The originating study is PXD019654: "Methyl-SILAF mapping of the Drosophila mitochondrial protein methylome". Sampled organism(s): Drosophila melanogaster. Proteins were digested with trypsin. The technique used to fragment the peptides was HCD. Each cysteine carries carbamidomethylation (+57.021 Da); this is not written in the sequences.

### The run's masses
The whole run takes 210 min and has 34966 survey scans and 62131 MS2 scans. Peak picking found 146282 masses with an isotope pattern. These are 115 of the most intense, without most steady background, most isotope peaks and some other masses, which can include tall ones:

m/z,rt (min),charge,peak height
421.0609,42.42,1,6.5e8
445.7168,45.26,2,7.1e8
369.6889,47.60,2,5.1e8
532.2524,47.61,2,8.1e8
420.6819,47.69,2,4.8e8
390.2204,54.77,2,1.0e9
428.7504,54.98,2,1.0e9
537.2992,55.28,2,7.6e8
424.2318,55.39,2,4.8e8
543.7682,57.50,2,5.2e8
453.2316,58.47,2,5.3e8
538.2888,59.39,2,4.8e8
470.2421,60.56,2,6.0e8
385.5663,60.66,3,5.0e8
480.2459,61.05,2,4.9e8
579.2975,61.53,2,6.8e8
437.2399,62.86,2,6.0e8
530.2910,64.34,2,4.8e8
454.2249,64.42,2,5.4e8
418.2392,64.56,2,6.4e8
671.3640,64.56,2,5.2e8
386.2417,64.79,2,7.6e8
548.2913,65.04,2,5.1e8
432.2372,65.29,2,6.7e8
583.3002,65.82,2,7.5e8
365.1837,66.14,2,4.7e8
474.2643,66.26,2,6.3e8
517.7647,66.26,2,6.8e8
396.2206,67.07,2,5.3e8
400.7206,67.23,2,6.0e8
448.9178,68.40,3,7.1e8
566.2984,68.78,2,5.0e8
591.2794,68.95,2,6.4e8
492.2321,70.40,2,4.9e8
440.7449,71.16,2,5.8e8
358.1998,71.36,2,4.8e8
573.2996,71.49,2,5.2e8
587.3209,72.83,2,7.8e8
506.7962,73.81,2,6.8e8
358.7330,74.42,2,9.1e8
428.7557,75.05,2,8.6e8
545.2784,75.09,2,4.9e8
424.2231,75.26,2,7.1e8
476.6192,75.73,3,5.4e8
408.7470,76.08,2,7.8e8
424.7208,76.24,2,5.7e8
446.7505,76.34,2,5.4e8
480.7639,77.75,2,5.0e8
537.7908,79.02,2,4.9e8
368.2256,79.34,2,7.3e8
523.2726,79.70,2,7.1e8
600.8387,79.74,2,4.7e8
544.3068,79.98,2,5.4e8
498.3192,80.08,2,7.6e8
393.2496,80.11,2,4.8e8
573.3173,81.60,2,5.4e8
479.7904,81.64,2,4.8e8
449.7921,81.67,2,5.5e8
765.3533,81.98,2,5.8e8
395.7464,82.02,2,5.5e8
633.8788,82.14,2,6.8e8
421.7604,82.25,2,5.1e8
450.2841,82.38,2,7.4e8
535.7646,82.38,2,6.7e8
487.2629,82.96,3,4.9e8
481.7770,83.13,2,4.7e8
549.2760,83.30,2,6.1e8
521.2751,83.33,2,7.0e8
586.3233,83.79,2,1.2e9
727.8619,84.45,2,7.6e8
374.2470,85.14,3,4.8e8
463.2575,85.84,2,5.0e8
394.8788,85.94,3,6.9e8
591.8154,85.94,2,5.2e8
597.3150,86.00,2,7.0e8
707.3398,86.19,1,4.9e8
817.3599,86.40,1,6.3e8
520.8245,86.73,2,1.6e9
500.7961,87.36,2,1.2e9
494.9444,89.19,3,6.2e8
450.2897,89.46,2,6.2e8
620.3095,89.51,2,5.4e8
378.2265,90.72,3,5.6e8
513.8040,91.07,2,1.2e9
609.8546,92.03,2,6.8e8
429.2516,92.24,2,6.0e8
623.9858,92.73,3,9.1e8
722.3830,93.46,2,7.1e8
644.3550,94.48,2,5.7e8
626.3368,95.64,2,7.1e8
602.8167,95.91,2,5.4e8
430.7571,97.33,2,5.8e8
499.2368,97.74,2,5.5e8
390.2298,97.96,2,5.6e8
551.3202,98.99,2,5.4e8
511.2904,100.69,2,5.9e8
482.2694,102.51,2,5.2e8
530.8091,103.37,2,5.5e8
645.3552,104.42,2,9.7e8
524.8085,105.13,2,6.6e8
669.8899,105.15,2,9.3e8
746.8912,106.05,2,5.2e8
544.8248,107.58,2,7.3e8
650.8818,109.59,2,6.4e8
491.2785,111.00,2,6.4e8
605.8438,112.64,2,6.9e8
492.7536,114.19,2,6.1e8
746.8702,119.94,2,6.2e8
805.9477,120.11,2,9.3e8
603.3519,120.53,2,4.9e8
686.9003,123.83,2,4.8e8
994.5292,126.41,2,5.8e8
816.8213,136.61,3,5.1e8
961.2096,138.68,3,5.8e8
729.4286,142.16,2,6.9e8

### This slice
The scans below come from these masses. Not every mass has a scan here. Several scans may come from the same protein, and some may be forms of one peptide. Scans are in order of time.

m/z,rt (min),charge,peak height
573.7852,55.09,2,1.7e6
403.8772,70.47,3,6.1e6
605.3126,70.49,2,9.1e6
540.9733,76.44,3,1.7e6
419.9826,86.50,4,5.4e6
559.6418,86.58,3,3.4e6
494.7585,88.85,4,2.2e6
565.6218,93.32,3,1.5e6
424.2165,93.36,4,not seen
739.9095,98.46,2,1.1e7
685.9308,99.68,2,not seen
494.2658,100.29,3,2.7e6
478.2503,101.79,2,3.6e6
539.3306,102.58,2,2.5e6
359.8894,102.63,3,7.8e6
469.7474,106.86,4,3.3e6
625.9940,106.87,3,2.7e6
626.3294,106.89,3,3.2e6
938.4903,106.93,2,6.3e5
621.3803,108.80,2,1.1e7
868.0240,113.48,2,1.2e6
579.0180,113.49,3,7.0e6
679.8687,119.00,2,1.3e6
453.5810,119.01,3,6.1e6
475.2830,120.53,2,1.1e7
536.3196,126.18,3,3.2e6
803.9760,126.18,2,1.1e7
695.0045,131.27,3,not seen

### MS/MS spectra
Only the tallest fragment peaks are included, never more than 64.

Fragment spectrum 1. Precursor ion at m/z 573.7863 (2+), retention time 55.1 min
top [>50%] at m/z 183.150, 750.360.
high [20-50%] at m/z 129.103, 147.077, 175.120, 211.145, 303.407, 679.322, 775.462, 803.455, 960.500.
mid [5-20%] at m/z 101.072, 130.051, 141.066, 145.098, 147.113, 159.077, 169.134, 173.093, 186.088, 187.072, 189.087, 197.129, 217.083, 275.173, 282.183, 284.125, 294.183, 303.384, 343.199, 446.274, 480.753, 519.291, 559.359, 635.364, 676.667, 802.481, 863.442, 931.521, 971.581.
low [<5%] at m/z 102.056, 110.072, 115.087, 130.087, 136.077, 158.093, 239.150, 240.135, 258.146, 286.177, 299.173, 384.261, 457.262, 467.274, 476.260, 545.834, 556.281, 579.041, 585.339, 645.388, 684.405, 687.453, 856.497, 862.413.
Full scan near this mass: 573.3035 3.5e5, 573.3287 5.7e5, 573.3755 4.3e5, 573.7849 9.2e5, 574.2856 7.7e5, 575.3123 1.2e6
Rank 1: GEPIACGSTVR [0.99]
From: GH21273p (BEST:LD29996, Q9VNA3)
What each peak is: imm(E) (102.06), y1-17 (158.09), a2 (159.08), y1 (175.12), b2 (187.07), internal PIA (282.18), b3 (284.13), y9^2+ (480.75), y5 (519.29), y6 (679.32), y7 (750.36), y8 (863.44), y9 (960.50)

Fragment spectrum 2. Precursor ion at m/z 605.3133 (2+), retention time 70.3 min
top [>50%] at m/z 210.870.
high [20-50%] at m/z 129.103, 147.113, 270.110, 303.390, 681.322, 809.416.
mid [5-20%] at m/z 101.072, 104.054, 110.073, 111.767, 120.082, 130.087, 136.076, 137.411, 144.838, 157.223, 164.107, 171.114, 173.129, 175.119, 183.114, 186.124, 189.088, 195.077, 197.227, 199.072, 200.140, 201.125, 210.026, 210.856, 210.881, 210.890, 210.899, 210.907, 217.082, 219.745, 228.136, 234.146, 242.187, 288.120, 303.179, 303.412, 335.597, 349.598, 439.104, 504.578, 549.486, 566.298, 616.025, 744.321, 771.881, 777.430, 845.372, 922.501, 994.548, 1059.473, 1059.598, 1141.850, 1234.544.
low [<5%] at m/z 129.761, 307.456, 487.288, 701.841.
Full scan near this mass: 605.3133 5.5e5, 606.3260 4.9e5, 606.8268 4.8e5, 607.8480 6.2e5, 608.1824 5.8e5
Rank 1: DTALKDFANSK [0.99]
From: GH07821p (mRpS22, Q9VAY9)
What each peak is: imm(F) (120.08), y1-18 (129.10), y1-17 (130.09), y1 (147.11), a2 (189.09), b2-18 (199.07), b2 (217.08), y2 (234.15), b3-18 (270.11), b3 (288.12), y5 (566.30), y6 (681.32), y7 (809.42), y8 (922.50)

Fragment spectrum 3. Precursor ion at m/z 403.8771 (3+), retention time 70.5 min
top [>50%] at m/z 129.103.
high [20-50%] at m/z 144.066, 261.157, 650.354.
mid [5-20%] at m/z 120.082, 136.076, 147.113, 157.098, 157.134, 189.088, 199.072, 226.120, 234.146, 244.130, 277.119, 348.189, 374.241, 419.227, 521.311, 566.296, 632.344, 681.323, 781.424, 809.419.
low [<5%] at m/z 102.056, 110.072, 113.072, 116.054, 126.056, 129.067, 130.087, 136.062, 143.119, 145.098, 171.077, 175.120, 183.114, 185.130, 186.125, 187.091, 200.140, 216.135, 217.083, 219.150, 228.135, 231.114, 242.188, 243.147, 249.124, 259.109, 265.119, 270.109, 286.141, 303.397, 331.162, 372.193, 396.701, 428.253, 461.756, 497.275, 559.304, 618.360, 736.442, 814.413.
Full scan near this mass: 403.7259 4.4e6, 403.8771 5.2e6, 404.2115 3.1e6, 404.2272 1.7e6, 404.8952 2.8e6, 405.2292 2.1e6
The same neutral mass as scan 2, at another charge and at about the same time. Recurring here: that scan's b2, y1, y2, y5, y6 and y7.
Rank 1: DTALKDFANSK [0.99]
From: GH07821p (mRpS22, Q9VAY9)
What each peak is: imm(F) (120.08), y1-18 (129.10), y1-17 (130.09), y1 (147.11), a2 (189.09), b2-18 (199.07), y2-18 (216.14), b2 (217.08), y2 (234.15), b3-18 (270.11), y3-17 (331.16), y3 (348.19), y7-17^2+ (396.70), y4 (419.23), internal ALKD (428.25), y8^2+ (461.76), y9^2+ (497.28), y5 (566.30), y6 (681.32), y7 (809.42)

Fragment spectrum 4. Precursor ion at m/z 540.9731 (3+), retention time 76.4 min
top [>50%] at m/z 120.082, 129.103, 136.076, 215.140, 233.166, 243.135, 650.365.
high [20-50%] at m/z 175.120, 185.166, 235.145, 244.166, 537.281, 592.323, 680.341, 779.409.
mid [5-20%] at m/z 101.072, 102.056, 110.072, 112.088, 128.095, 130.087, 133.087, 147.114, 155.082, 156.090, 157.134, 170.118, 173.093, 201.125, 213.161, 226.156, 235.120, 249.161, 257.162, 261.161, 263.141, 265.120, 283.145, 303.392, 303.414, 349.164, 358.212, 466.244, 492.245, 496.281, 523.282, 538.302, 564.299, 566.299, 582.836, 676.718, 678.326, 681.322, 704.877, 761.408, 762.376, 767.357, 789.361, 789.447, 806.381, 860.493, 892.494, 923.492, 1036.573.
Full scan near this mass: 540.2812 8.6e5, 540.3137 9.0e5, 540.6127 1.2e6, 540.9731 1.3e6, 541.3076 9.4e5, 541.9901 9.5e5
Against scan 2, the neutral mass is about 411.29 Da heavier. Shared peaks include scan 2's y1, y5 and y6.
Rank 1: VIAKDTALKDFANSK [0.90]
From: GH07821p (mRpS22, Q9VAY9)
What each peak is: imm(F) (120.08), y1-18 (129.10), y1-17 (130.09), y1 (147.11), a2 (185.17), b2 (213.16), y5 (566.30), y6 (681.32), y13^2+ (704.88)

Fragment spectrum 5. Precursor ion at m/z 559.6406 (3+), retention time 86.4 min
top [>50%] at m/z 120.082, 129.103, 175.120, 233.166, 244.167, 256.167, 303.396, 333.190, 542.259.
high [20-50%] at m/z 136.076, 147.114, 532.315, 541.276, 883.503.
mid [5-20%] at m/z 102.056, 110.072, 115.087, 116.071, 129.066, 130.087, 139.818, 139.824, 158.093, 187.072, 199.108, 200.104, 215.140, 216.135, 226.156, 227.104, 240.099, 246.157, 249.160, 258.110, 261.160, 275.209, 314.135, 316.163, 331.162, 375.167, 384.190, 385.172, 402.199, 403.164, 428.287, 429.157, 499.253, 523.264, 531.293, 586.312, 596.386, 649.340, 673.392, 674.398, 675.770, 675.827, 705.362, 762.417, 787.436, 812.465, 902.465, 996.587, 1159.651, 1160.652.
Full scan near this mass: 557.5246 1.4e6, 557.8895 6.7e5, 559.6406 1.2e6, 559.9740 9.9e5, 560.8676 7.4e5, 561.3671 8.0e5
Rank 1: FIEQYIASEHALKK [0.99]
From: GH07821p (mRpS22, Q9VAY9)
What each peak is: imm(E) (102.06), imm(H) (110.07), imm(F) (120.08), y1-18 (129.10), y1-17 (130.09), imm(Y) (136.08), y1 (147.11), a2 (233.17), b2 (261.16), y2 (275.21), y5 (596.39), y7 (812.47), y8 (883.50), y9 (996.59), y10 (1159.65), y10 M+1 (1160.65)

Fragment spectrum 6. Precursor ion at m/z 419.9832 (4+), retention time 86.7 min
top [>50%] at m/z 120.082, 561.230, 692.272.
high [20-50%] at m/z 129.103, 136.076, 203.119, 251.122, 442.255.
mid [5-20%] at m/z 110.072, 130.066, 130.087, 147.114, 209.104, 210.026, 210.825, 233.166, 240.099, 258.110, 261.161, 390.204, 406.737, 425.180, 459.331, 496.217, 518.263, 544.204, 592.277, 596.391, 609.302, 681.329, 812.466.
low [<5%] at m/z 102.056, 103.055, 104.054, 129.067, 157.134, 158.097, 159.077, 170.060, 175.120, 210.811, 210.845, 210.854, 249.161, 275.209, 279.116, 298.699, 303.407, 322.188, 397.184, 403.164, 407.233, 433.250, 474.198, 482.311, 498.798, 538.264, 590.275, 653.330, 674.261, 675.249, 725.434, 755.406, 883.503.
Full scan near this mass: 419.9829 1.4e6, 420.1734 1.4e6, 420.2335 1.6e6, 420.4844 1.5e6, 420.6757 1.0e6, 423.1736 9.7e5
The same neutral mass as scan 5, at another charge and at about the same time. Shared peaks include that scan's b2, y1, y2, y5, y7 and y8.
Rank 1: FIEQYIASEHALKK [0.99]
From: GH07821p (mRpS22, Q9VAY9)
What each peak is: imm(E) (102.06), imm(H) (110.07), imm(F) (120.08), y1-18 (129.10), y1-17 (130.09), imm(Y) (136.08), y1 (147.11), a2 (233.17), b2 (261.16), y2 (275.21), y5^2+ (298.70), internal HAL (322.19), b3 (390.20), y7^2+ (406.74), internal ASEH (425.18), y8-18^2+ (433.25), y8^2+ (442.26), y4 (459.33), y9^2+ (498.80), b4 (518.26), y5 (596.39), a5 (653.33), b5 (681.33), y6 (725.43), y7 (812.47), y8 (883.50)

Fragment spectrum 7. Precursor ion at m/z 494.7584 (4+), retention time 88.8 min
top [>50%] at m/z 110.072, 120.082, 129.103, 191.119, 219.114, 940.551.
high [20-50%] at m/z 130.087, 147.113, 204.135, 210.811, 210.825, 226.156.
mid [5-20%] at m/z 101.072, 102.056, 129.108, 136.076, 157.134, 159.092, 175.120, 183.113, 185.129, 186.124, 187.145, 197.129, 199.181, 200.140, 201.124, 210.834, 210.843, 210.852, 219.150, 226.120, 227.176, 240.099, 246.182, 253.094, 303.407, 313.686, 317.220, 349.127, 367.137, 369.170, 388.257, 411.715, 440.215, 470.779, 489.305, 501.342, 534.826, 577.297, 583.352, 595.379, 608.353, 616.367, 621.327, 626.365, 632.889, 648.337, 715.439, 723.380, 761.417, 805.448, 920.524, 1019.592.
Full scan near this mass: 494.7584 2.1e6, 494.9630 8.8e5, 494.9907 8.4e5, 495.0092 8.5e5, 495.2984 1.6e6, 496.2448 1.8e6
Rank 1: HDNKQNIEQEIHTAIGK as its M+1 isotope [0.99]
From: GH07821p (mRpS22, Q9VAY9)
What each peak is: imm(Q) (101.07), imm(E) (102.06), imm(H) (110.07), y1-18 (129.10), y1-17 (130.09), y1 (147.11), y2-18 (186.12), y2 (204.14), b2 (253.09), y6^2+ (313.69), y3 (317.22), b3-18 (349.13), b3 (367.14), b6^2+ (369.17), y4 (388.26), y5 (489.31), y6-18 (608.35), y6 (626.37)

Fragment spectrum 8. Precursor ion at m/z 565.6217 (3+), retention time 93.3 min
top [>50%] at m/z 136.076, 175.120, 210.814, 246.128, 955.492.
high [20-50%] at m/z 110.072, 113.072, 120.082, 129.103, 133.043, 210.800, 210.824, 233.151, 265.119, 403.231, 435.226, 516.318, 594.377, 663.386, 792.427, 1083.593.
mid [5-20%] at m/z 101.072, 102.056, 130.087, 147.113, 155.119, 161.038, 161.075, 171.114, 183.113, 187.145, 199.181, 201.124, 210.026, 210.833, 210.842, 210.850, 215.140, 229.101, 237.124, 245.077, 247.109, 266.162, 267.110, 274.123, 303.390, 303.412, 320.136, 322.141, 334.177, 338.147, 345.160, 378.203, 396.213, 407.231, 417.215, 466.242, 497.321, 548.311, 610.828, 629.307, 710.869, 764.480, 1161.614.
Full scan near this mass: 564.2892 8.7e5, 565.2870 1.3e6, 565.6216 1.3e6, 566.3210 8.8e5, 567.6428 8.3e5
Rank 1: CLAEHKYEFILDR as its M+1 isotope [0.99]
From: GH07821p (mRpS22, Q9VAY9)
What each peak is: imm(E) (102.06), imm(H) (110.07), imm(F) (120.08), a1 (133.04), imm(Y) (136.08), y1 (175.12), a2 (246.13), internal HK (266.16), internal EH (267.11), b2 (274.12), internal AEH-18 (320.14), internal AEH (338.15), b3 (345.16), y3 (403.23), internal AEHK (466.24), y4 (516.32), y9^2+ (610.83), y5 (663.39), y11^2+ (710.87), y6 (792.43), y7 (955.49), y8 (1083.59)

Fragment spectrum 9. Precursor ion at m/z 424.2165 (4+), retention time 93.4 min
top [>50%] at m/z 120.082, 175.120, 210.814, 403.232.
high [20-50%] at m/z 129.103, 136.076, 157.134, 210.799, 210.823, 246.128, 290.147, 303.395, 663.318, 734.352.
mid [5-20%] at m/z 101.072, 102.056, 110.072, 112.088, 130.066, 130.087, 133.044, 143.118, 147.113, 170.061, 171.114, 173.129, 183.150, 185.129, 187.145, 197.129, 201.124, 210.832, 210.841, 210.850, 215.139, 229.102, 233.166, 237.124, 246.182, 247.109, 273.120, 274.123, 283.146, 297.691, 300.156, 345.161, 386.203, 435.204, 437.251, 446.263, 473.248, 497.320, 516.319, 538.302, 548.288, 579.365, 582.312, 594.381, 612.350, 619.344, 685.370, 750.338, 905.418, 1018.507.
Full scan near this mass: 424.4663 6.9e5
Rank 1: CLAEHKYEFILDR [0.99]
From: GH07821p (mRpS22, Q9VAY9)
What each peak is: imm(E) (102.06), imm(H) (110.07), imm(R-17) (112.09), imm(F) (120.08), a1 (133.04), imm(Y) (136.08), internal LA-28 (157.13), y1 (175.12), internal LA (185.13), a2 (246.13), y2-17 (273.12), b2 (274.12), y2 (290.15), b3 (345.16), y3-17 (386.20), y3 (403.23), y4 (516.32)

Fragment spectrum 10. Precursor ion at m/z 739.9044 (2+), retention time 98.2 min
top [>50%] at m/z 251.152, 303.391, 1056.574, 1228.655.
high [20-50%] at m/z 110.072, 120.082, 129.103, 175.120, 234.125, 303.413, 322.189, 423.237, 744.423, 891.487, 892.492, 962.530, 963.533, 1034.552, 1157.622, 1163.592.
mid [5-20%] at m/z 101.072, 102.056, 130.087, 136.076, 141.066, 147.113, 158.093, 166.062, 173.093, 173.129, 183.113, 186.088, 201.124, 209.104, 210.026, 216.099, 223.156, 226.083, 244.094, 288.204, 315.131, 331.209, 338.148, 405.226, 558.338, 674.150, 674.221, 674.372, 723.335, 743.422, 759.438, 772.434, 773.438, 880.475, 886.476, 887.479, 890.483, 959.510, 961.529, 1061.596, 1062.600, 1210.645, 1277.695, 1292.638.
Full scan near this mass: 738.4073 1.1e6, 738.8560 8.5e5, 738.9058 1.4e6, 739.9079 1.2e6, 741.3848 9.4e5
Rank 1: LHATPAESALAELR [0.99]
From: GH07821p (mRpS22, Q9VAY9)
What each peak is: imm(E) (102.06), imm(H) (110.07), y1-17 (158.09), y1 (175.12), a2 (223.16), b2 (251.15), y2 (288.20), b3 (322.19), b4-18 (405.23), b4 (423.24), y7 (759.44), y10 (1056.57), y11 (1157.62), y12-18 (1210.65), y12 (1228.66)

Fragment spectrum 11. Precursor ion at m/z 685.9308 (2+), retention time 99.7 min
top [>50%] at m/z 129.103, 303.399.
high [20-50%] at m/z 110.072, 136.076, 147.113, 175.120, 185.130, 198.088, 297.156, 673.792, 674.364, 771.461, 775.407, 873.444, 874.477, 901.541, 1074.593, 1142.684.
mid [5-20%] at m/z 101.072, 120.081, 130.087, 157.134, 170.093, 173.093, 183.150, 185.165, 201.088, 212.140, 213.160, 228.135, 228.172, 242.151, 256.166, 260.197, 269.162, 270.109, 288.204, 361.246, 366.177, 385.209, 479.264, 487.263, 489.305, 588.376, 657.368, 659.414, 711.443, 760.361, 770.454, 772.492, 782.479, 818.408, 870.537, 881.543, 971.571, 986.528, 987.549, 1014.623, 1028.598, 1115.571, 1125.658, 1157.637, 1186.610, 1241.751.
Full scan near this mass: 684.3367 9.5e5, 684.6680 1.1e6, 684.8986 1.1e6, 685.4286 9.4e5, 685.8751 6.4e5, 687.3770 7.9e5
Rank 1: KVQLELAVQTLK as its M+1 isotope [0.99]
From: GH07821p (mRpS22, Q9VAY9)
What each peak is: imm(Q) (101.07), y1-18 (129.10), y1-17 (130.09), y1 (147.11), b2 (228.17), y2 (260.20), y3 (361.25), y4 (489.31), y5 (588.38), y6 (659.41), b6 (711.44), y7 (772.49), b7 (782.48), b8 (881.54), y8 (901.54), y9 (1014.62), y10-17 (1125.66), y10 (1142.68), y11 (1241.75)

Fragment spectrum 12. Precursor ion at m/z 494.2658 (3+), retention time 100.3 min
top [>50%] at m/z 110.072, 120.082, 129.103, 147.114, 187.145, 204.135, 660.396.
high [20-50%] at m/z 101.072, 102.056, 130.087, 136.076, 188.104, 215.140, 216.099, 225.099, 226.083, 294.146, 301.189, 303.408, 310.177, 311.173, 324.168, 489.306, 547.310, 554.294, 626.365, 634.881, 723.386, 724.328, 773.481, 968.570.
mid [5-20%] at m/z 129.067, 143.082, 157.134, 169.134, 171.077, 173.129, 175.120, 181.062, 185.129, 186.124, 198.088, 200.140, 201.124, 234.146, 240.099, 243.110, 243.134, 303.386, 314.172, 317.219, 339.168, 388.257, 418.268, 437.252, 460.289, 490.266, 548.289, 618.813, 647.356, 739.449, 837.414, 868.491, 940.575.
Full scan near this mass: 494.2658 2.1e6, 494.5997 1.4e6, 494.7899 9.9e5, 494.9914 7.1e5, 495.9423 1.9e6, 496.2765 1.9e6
Rank 1: QNIEQEIHTAIGK [0.99]
From: GH07821p (mRpS22, Q9VAY9)
What each peak is: a1 (101.07), imm(E) (102.06), imm(H) (110.07), y1-18 (129.10), y1-17 (130.09), y1 (147.11), y2-18 (186.12), y2 (204.14), b2-18 (225.10), b2-17 (226.08), b2 (243.11), y3 (317.22), b3-17 (339.17), y4 (388.26), y5 (489.31), y9-17^2+ (490.27), y10-18^2+ (554.29), y6 (626.37), b6-18 (724.33), y7 (739.45), b7-18 (837.41), y8 (868.49)

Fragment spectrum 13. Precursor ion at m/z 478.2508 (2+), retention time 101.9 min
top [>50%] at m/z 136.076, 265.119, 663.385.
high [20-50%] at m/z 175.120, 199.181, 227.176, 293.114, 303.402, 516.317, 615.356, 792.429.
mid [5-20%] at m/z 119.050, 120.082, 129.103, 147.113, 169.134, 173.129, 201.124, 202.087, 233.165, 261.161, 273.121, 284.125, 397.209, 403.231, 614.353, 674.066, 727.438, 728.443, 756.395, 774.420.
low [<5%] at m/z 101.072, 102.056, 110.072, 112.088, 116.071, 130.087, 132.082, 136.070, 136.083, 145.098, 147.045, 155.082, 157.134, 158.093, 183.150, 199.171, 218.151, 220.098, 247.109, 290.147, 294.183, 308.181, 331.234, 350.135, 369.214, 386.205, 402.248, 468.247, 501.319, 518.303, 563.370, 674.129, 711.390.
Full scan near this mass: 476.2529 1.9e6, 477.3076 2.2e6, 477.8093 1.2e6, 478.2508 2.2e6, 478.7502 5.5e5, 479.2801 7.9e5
Against scan 9, the neutral mass is about 738.35 Da lighter. The peaks in common include scan 9's y1, y2, y3 and y4.
Rank 1: YEFILDR [0.99]
From: GH07821p (mRpS22, Q9VAY9)
What each peak is: imm(E) (102.06), imm(R-17) (112.09), imm(F) (120.08), imm(Y) (136.08), y1-17 (158.09), y1 (175.12), internal IL-28 (199.18), internal IL (227.18), internal FI-28 (233.17), internal FI (261.16), a2 (265.12), y2-17 (273.12), y2 (290.15), b2 (293.11), y3-17 (386.21), y3 (403.23), y4 (516.32), y5 (663.39), y6-18 (774.42), y6 (792.43)

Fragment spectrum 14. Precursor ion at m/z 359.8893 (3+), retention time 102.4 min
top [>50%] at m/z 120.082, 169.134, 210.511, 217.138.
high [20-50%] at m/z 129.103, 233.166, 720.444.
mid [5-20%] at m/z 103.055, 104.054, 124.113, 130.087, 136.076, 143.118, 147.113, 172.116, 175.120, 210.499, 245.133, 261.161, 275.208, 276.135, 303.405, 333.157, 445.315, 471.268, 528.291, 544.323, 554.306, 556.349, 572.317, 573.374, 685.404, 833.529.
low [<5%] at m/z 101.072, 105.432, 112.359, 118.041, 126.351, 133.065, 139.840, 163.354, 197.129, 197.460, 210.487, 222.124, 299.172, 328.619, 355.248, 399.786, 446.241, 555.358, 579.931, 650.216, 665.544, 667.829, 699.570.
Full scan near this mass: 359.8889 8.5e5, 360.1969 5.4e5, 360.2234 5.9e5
Rank 1: LMLFQGLKK [0.99]
From: GH07821p (mRpS22, Q9VAY9)
What each peak is: imm(Q) (101.07), imm(M) (104.05), imm(F) (120.08), y1-18 (129.10), y1-17 (130.09), y1 (147.11), a2 (217.14), internal LF-28 (233.17), b2 (245.13), internal LF (261.16), y2 (275.21), internal FQ (276.14), internal QGL (299.17), internal FQG (333.16), y4 (445.32), internal LFQG (446.24), y5-17 (556.35), y5 (573.37), y6 (720.44), y7 (833.53)

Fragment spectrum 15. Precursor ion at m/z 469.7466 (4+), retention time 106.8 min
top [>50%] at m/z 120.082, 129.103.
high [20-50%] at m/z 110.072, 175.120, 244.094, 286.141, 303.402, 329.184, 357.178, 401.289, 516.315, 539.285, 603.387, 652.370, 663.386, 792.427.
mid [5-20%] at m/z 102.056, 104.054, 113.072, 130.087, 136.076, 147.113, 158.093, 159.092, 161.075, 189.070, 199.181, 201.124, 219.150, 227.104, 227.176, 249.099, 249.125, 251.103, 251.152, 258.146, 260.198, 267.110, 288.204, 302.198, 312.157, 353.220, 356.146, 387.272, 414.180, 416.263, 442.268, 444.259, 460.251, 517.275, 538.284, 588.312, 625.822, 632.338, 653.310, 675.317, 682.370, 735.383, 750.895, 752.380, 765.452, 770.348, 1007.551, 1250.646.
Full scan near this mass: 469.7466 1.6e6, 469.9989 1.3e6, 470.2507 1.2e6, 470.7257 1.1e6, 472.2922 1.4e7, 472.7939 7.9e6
Rank 1: VFEHLNESKEFDLLR [0.99]
From: GH07821p (mRpS22, Q9VAY9)
What each peak is: imm(E) (102.06), imm(H) (110.07), imm(F) (120.08), y1-17 (158.09), y1 (175.12), a2 (219.15), y2 (288.20), internal LNE (357.18), y3 (401.29), internal FEH (414.18), y4 (516.32), y10^2+ (625.82), y5 (663.39), y11^2+ (682.37), y12^2+ (750.90), y6 (792.43), y8 (1007.55), y10 (1250.65)

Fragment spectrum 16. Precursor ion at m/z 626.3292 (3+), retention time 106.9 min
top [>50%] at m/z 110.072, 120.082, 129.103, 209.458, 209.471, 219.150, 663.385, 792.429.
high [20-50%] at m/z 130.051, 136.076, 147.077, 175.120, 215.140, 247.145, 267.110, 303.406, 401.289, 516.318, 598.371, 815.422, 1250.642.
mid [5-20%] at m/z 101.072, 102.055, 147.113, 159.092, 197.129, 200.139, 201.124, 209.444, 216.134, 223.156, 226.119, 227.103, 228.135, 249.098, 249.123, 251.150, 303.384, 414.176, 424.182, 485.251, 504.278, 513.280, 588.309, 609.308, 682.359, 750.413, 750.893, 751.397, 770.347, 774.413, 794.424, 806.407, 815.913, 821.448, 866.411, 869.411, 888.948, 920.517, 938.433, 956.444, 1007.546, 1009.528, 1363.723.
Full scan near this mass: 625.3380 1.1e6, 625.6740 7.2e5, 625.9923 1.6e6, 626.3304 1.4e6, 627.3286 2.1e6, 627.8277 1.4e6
Rank 1: VFEHLNESKEFDLLR as its M+1 isotope [0.99]
From: GH07821p (mRpS22, Q9VAY9)
What each peak is: imm(E) (102.06), imm(H) (110.07), imm(F) (120.08), y1 (175.12), internal LN-28 (200.14), internal SK (216.13), a2 (219.15), internal HL-28 (223.16), internal LN (228.14), b2 (247.15), internal EH-18 (249.10), internal HL (251.15), internal EH (267.11), y3 (401.29), internal FEH (414.18), y8^2+ (504.28), y4 (516.32), y5 (663.39), y11^2+ (682.36), y12^2+ (750.89), y12^2+ M+1 (751.40), y6-18 (774.41), y6 (792.43), y13-18^2+ (806.41), y13^2+ (815.42), b7 (869.41), y14^2+ (888.95), y7 (920.52), b8-18 (938.43), b8 (956.44), y8 (1007.55), y10 (1250.64), y11 (1363.72)

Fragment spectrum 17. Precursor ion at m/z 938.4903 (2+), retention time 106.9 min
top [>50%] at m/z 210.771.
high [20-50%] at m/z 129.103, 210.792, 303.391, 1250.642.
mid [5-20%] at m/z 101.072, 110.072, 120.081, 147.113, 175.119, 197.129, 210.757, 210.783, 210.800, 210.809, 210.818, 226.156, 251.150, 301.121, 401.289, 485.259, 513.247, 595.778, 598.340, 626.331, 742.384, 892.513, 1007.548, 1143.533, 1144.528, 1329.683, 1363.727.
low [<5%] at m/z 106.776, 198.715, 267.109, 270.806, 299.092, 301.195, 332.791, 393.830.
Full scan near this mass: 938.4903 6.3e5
Same neutral mass as scan 15, in a different charge state and at about the same time. Recurring here: scan 15's y1, y3, y8 and y10.
Rank 1: VFEHLNESKEFDLLR [0.90]
From: GH07821p (mRpS22, Q9VAY9)
What each peak is: imm(H) (110.07), imm(F) (120.08), y1 (175.12), y3 (401.29), b4 (513.25), a5 (598.34), b5 (626.33), y12-17^2+ (742.38), y8 (1007.55), y10 (1250.64), y11 (1363.73)

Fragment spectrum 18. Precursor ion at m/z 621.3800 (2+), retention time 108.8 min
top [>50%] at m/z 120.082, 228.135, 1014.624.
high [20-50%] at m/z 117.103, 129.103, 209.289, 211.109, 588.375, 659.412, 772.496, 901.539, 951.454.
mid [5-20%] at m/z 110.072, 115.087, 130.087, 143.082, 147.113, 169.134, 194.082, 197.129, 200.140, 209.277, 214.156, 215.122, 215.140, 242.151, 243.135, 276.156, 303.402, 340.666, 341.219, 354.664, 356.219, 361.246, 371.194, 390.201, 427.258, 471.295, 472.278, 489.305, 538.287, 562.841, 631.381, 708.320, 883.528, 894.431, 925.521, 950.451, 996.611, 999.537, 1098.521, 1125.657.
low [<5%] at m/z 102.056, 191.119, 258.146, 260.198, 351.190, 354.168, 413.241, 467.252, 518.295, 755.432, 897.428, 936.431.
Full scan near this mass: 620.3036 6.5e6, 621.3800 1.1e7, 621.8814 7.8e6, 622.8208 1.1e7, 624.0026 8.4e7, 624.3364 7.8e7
Rank 1: VQLELAVQTLK [0.99]
From: GH07821p (mRpS22, Q9VAY9)
What each peak is: imm(E) (102.06), y1-18 (129.10), y1-17 (130.09), y1 (147.11), internal TL-18 (197.13), a2 (200.14), b2-17 (211.11), internal QL-28 (214.16), internal TL (215.14), b2 (228.14), internal QL (242.15), internal LE (243.14), y2 (260.20), b3 (341.22), internal LEL (356.22), y3 (361.25), internal QLE (371.19), internal ELAV (413.24), internal LELA (427.26), y4-18 (471.30), y4-17 (472.28), y4 (489.31), y10-18^2+ (562.84), y5 (588.38), y6 (659.41), y7 (772.50), y8-18 (883.53), y8 (901.54), y9-18 (996.61), y9 (1014.62), y10-17 (1125.66)

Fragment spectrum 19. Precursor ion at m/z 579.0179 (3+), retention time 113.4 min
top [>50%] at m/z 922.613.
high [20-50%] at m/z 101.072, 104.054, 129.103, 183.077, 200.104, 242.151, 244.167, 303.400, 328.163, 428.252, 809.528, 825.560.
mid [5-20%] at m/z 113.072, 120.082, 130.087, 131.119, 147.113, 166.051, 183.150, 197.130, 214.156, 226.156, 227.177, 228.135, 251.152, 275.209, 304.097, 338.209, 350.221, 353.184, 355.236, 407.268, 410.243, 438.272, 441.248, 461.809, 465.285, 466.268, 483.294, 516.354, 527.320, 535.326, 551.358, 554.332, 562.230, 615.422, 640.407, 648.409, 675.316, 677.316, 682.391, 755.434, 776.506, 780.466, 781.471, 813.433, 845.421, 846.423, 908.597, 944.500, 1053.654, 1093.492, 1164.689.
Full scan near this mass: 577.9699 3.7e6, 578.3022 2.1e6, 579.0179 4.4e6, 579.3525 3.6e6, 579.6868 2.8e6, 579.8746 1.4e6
Rank 1: AQQILQMPPIVQIKK [0.99]
From: GH07821p (mRpS22, Q9VAY9)
What each peak is: imm(Q) (101.07), imm(M) (104.05), y1-18 (129.10), y1-17 (130.09), y1 (147.11), b2-17 (183.08), b2 (200.10), internal QI-28 (214.16), internal IL (227.18), internal VQ (228.14), internal QI (242.15), y2 (275.21), b3 (328.16), internal QIL (355.24), internal PPIV (407.27), internal PIVQ (438.27), b4 (441.25), y8^2+ (461.81), internal QQIL (483.29), y4 (516.35), internal PPIVQ (535.33), internal PIVQI (551.36), b5 (554.33), y5 (615.42), internal PPIVQI (648.41), b6 (682.39), b7 (813.43), y7 (825.56), y8 (922.61), y9 (1053.65), y10-17 (1164.69)

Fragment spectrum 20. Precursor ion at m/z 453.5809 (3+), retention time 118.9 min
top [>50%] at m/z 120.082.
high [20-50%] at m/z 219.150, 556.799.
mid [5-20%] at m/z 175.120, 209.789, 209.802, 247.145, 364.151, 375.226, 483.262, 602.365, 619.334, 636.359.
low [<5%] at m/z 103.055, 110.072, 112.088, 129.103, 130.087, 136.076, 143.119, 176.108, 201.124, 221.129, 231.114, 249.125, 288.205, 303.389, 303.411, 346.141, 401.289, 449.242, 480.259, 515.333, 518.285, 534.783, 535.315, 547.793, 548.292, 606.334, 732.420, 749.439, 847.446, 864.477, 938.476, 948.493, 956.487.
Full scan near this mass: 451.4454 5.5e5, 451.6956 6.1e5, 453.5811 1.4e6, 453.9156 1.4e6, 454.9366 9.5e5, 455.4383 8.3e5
Rank 1: FVFTDITFGRR [0.99]
From: GH07821p (mRpS22, Q9VAY9)
What each peak is: imm(R-17) (112.09), imm(F) (120.08), y1 (175.12), a2 (219.15), internal FT-28 (221.13), internal FT-18 (231.11), b2 (247.15), internal FT (249.13), internal FTD-18 (346.14), internal FTD (364.15), y6^2+ (375.23), y8^2+ (483.26), y4-17 (518.29), y4 (535.32), y9-18^2+ (547.79), y9-17^2+ (548.29), y9^2+ (556.80), y10^2+ (606.33), y5-17 (619.33), y5 (636.36), y6-17 (732.42), y6 (749.44), y7-17 (847.45), y7 (864.48), y8-17 (948.49)

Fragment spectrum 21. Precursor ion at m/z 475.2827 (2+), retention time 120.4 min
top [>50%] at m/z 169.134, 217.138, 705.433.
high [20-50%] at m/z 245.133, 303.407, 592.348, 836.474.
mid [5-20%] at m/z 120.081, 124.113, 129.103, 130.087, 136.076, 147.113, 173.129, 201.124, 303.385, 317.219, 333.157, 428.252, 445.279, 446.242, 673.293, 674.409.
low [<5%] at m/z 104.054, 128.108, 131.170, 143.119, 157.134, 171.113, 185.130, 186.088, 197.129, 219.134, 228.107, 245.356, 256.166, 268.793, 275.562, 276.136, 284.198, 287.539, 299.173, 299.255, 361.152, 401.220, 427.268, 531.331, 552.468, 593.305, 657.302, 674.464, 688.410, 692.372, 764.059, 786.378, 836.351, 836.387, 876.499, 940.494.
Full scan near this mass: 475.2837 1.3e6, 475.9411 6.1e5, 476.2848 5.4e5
Relative to scan 14, the neutral mass is about 128.10 Da lighter. Shared peaks include that scan's b2 and y1. Moved by the same mass: scan 14's y4 to 317.22 (y3 here), y5 to 445.28 (y4 here), y6 to 592.35 (y5 here), y7 to 705.43 (y6 here).
Rank 1: LMLFQGLK [0.99]
From: GH07821p (mRpS22, Q9VAY9)
What each peak is: imm(M) (104.05), imm(F) (120.08), y1-18 (129.10), y1-17 (130.09), internal GL-28 (143.12), y1 (147.11), internal GL (171.11), internal QG (186.09), a2 (217.14), b2 (245.13), internal FQ (276.14), internal QGL (299.17), y3 (317.22), internal FQG (333.16), y4-18 (427.27), y4-17 (428.25), y4 (445.28), internal LFQG (446.24), y5 (592.35), y6-17 (688.41), y6 (705.43), y7 (836.47)

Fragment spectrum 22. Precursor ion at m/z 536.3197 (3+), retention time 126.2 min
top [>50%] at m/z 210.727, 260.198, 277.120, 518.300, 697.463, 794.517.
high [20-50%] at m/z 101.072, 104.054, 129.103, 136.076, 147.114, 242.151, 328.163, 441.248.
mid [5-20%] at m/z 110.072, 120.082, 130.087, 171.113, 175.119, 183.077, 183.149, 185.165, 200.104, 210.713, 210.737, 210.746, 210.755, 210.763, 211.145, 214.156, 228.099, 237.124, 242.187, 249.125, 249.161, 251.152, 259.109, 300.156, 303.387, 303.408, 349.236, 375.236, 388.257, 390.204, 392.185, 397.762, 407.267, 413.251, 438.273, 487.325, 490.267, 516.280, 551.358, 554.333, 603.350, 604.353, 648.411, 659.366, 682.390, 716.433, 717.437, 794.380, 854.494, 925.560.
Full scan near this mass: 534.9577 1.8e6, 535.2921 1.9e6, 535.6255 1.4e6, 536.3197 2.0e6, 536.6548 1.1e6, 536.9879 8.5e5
Relative to scan 19, this peptide measures about 128.09 Da lighter. The peaks in common include that scan's b2, b3, b4, b5, b6 and y1. Moved by the same mass, divided by the ion's charge: scan 19's y4 to 388.26 (y3 here), y5 to 487.33 (y4 here), y7 to 697.46 (y6 here), y8 to 794.52 (y7 here), y8^2+ to 397.76 (y7^2+ here).
Rank 1: AQQILQMPPIVQIK [0.99]
From: GH07821p (mRpS22, Q9VAY9)
What each peak is: imm(Q) (101.07), imm(M) (104.05), y1-18 (129.10), y1-17 (130.09), y1 (147.11), b2-17 (183.08), b2 (200.10), y2-18 (242.19), y2 (260.20), b3 (328.16), y6^2+ (349.24), y3 (388.26), y7^2+ (397.76), internal PPIV (407.27), a4 (413.25), internal PIVQ (438.27), b4 (441.25), y4 (487.33), internal PIVQI (551.36), b5 (554.33), internal PPIVQI (648.41), b6 (682.39), y6 (697.46), y7 (794.52), y8 (925.56)
Probable second peptide in the scan: GSTYLDLHILDISR/3 at m/z 534.96, with y1 (175.12), y3 (375.24), y4 (490.27), y5 (603.35), y6 (716.43)

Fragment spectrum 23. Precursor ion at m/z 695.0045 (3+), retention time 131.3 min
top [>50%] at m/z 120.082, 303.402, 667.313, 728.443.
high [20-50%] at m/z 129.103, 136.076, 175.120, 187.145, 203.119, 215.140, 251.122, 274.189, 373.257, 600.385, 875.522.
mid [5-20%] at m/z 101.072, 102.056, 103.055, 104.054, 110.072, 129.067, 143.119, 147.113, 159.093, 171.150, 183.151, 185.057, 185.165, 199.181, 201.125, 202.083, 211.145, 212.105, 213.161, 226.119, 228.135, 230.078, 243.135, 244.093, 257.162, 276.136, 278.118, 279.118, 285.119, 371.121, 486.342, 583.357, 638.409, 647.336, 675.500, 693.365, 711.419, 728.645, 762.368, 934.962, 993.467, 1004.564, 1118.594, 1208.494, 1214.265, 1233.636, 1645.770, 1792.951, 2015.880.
Rank 1: FMSNEQLDNEFQNLVVR [0.99]
From: GH07821p (mRpS22, Q9VAY9)
What each peak is: imm(Q) (101.07), imm(E) (102.06), imm(M) (104.05), imm(F) (120.08), y1 (175.12), internal LV-28 (185.17), internal SN (202.08), internal LV (213.16), internal NL (228.14), internal DN (230.08), internal NE (244.09), a2 (251.12), y2-17 (257.16), y2 (274.19), internal FQ (276.14), b2 (279.12), y3 (373.26), y4 (486.34), y5-17 (583.36), y5 (600.39), y6-17 (711.42), y6 (728.44), y7 (875.52), y8 (1004.56), y9 (1118.59), b10 (1208.49), y10 (1233.64)

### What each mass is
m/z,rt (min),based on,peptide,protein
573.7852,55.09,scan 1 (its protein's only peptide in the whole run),GEPIACGSTVR,GH21273p (Q9VNA3) (rests on one peptide)
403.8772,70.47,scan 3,DTALKDFANSK,mRpS22
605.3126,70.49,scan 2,DTALKDFANSK,mRpS22
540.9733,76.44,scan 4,VIAKDTALKDFANSK,mRpS22
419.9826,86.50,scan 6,FIEQYIASEHALKK,mRpS22
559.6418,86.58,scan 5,FIEQYIASEHALKK,mRpS22
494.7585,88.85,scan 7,HDNKQNIEQEIHTAIGK as its M+1 isotope,mRpS22
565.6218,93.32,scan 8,CLAEHKYEFILDR as its M+1 isotope,mRpS22
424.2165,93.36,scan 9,CLAEHKYEFILDR,mRpS22
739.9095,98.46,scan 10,LHATPAESALAELR,mRpS22
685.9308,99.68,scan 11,KVQLELAVQTLK as its M+1 isotope,mRpS22
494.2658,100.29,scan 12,QNIEQEIHTAIGK,mRpS22
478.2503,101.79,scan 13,YEFILDR,mRpS22
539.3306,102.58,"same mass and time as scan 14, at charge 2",LMLFQGLKK,mRpS22
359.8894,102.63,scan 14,LMLFQGLKK,mRpS22
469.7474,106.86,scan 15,VFEHLNESKEFDLLR,mRpS22
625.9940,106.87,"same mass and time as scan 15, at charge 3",VFEHLNESKEFDLLR,mRpS22
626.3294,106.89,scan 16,VFEHLNESKEFDLLR as its M+1 isotope,mRpS22
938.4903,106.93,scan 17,VFEHLNESKEFDLLR,mRpS22
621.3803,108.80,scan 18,VQLELAVQTLK,mRpS22
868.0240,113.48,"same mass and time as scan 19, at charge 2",AQQILQMPPIVQIKK,mRpS22
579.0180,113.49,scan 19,AQQILQMPPIVQIKK,mRpS22
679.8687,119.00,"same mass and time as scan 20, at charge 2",FVFTDITFGRR,mRpS22
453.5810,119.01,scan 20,FVFTDITFGRR,mRpS22
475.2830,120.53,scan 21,LMLFQGLK,mRpS22
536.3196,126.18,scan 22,AQQILQMPPIVQIK,mRpS22
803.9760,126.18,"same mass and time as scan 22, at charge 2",AQQILQMPPIVQIK,mRpS22
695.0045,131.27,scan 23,FMSNEQLDNEFQNLVVR,mRpS22

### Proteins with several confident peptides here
- Scans 2, 3, 4, 5, 6, 7, 8, 9, 10, 11, 12, 13, 14, 15, 16, 17, 18, 19, 20, 21, 22 and 23: 17 peptides of GH07821p (mRpS22, Q9VAY9). These scans cover residues 78-109, 114-139, 192-204, 223-237, 298-311, 317-333, 347-371 and 378-386 of its 393 residues.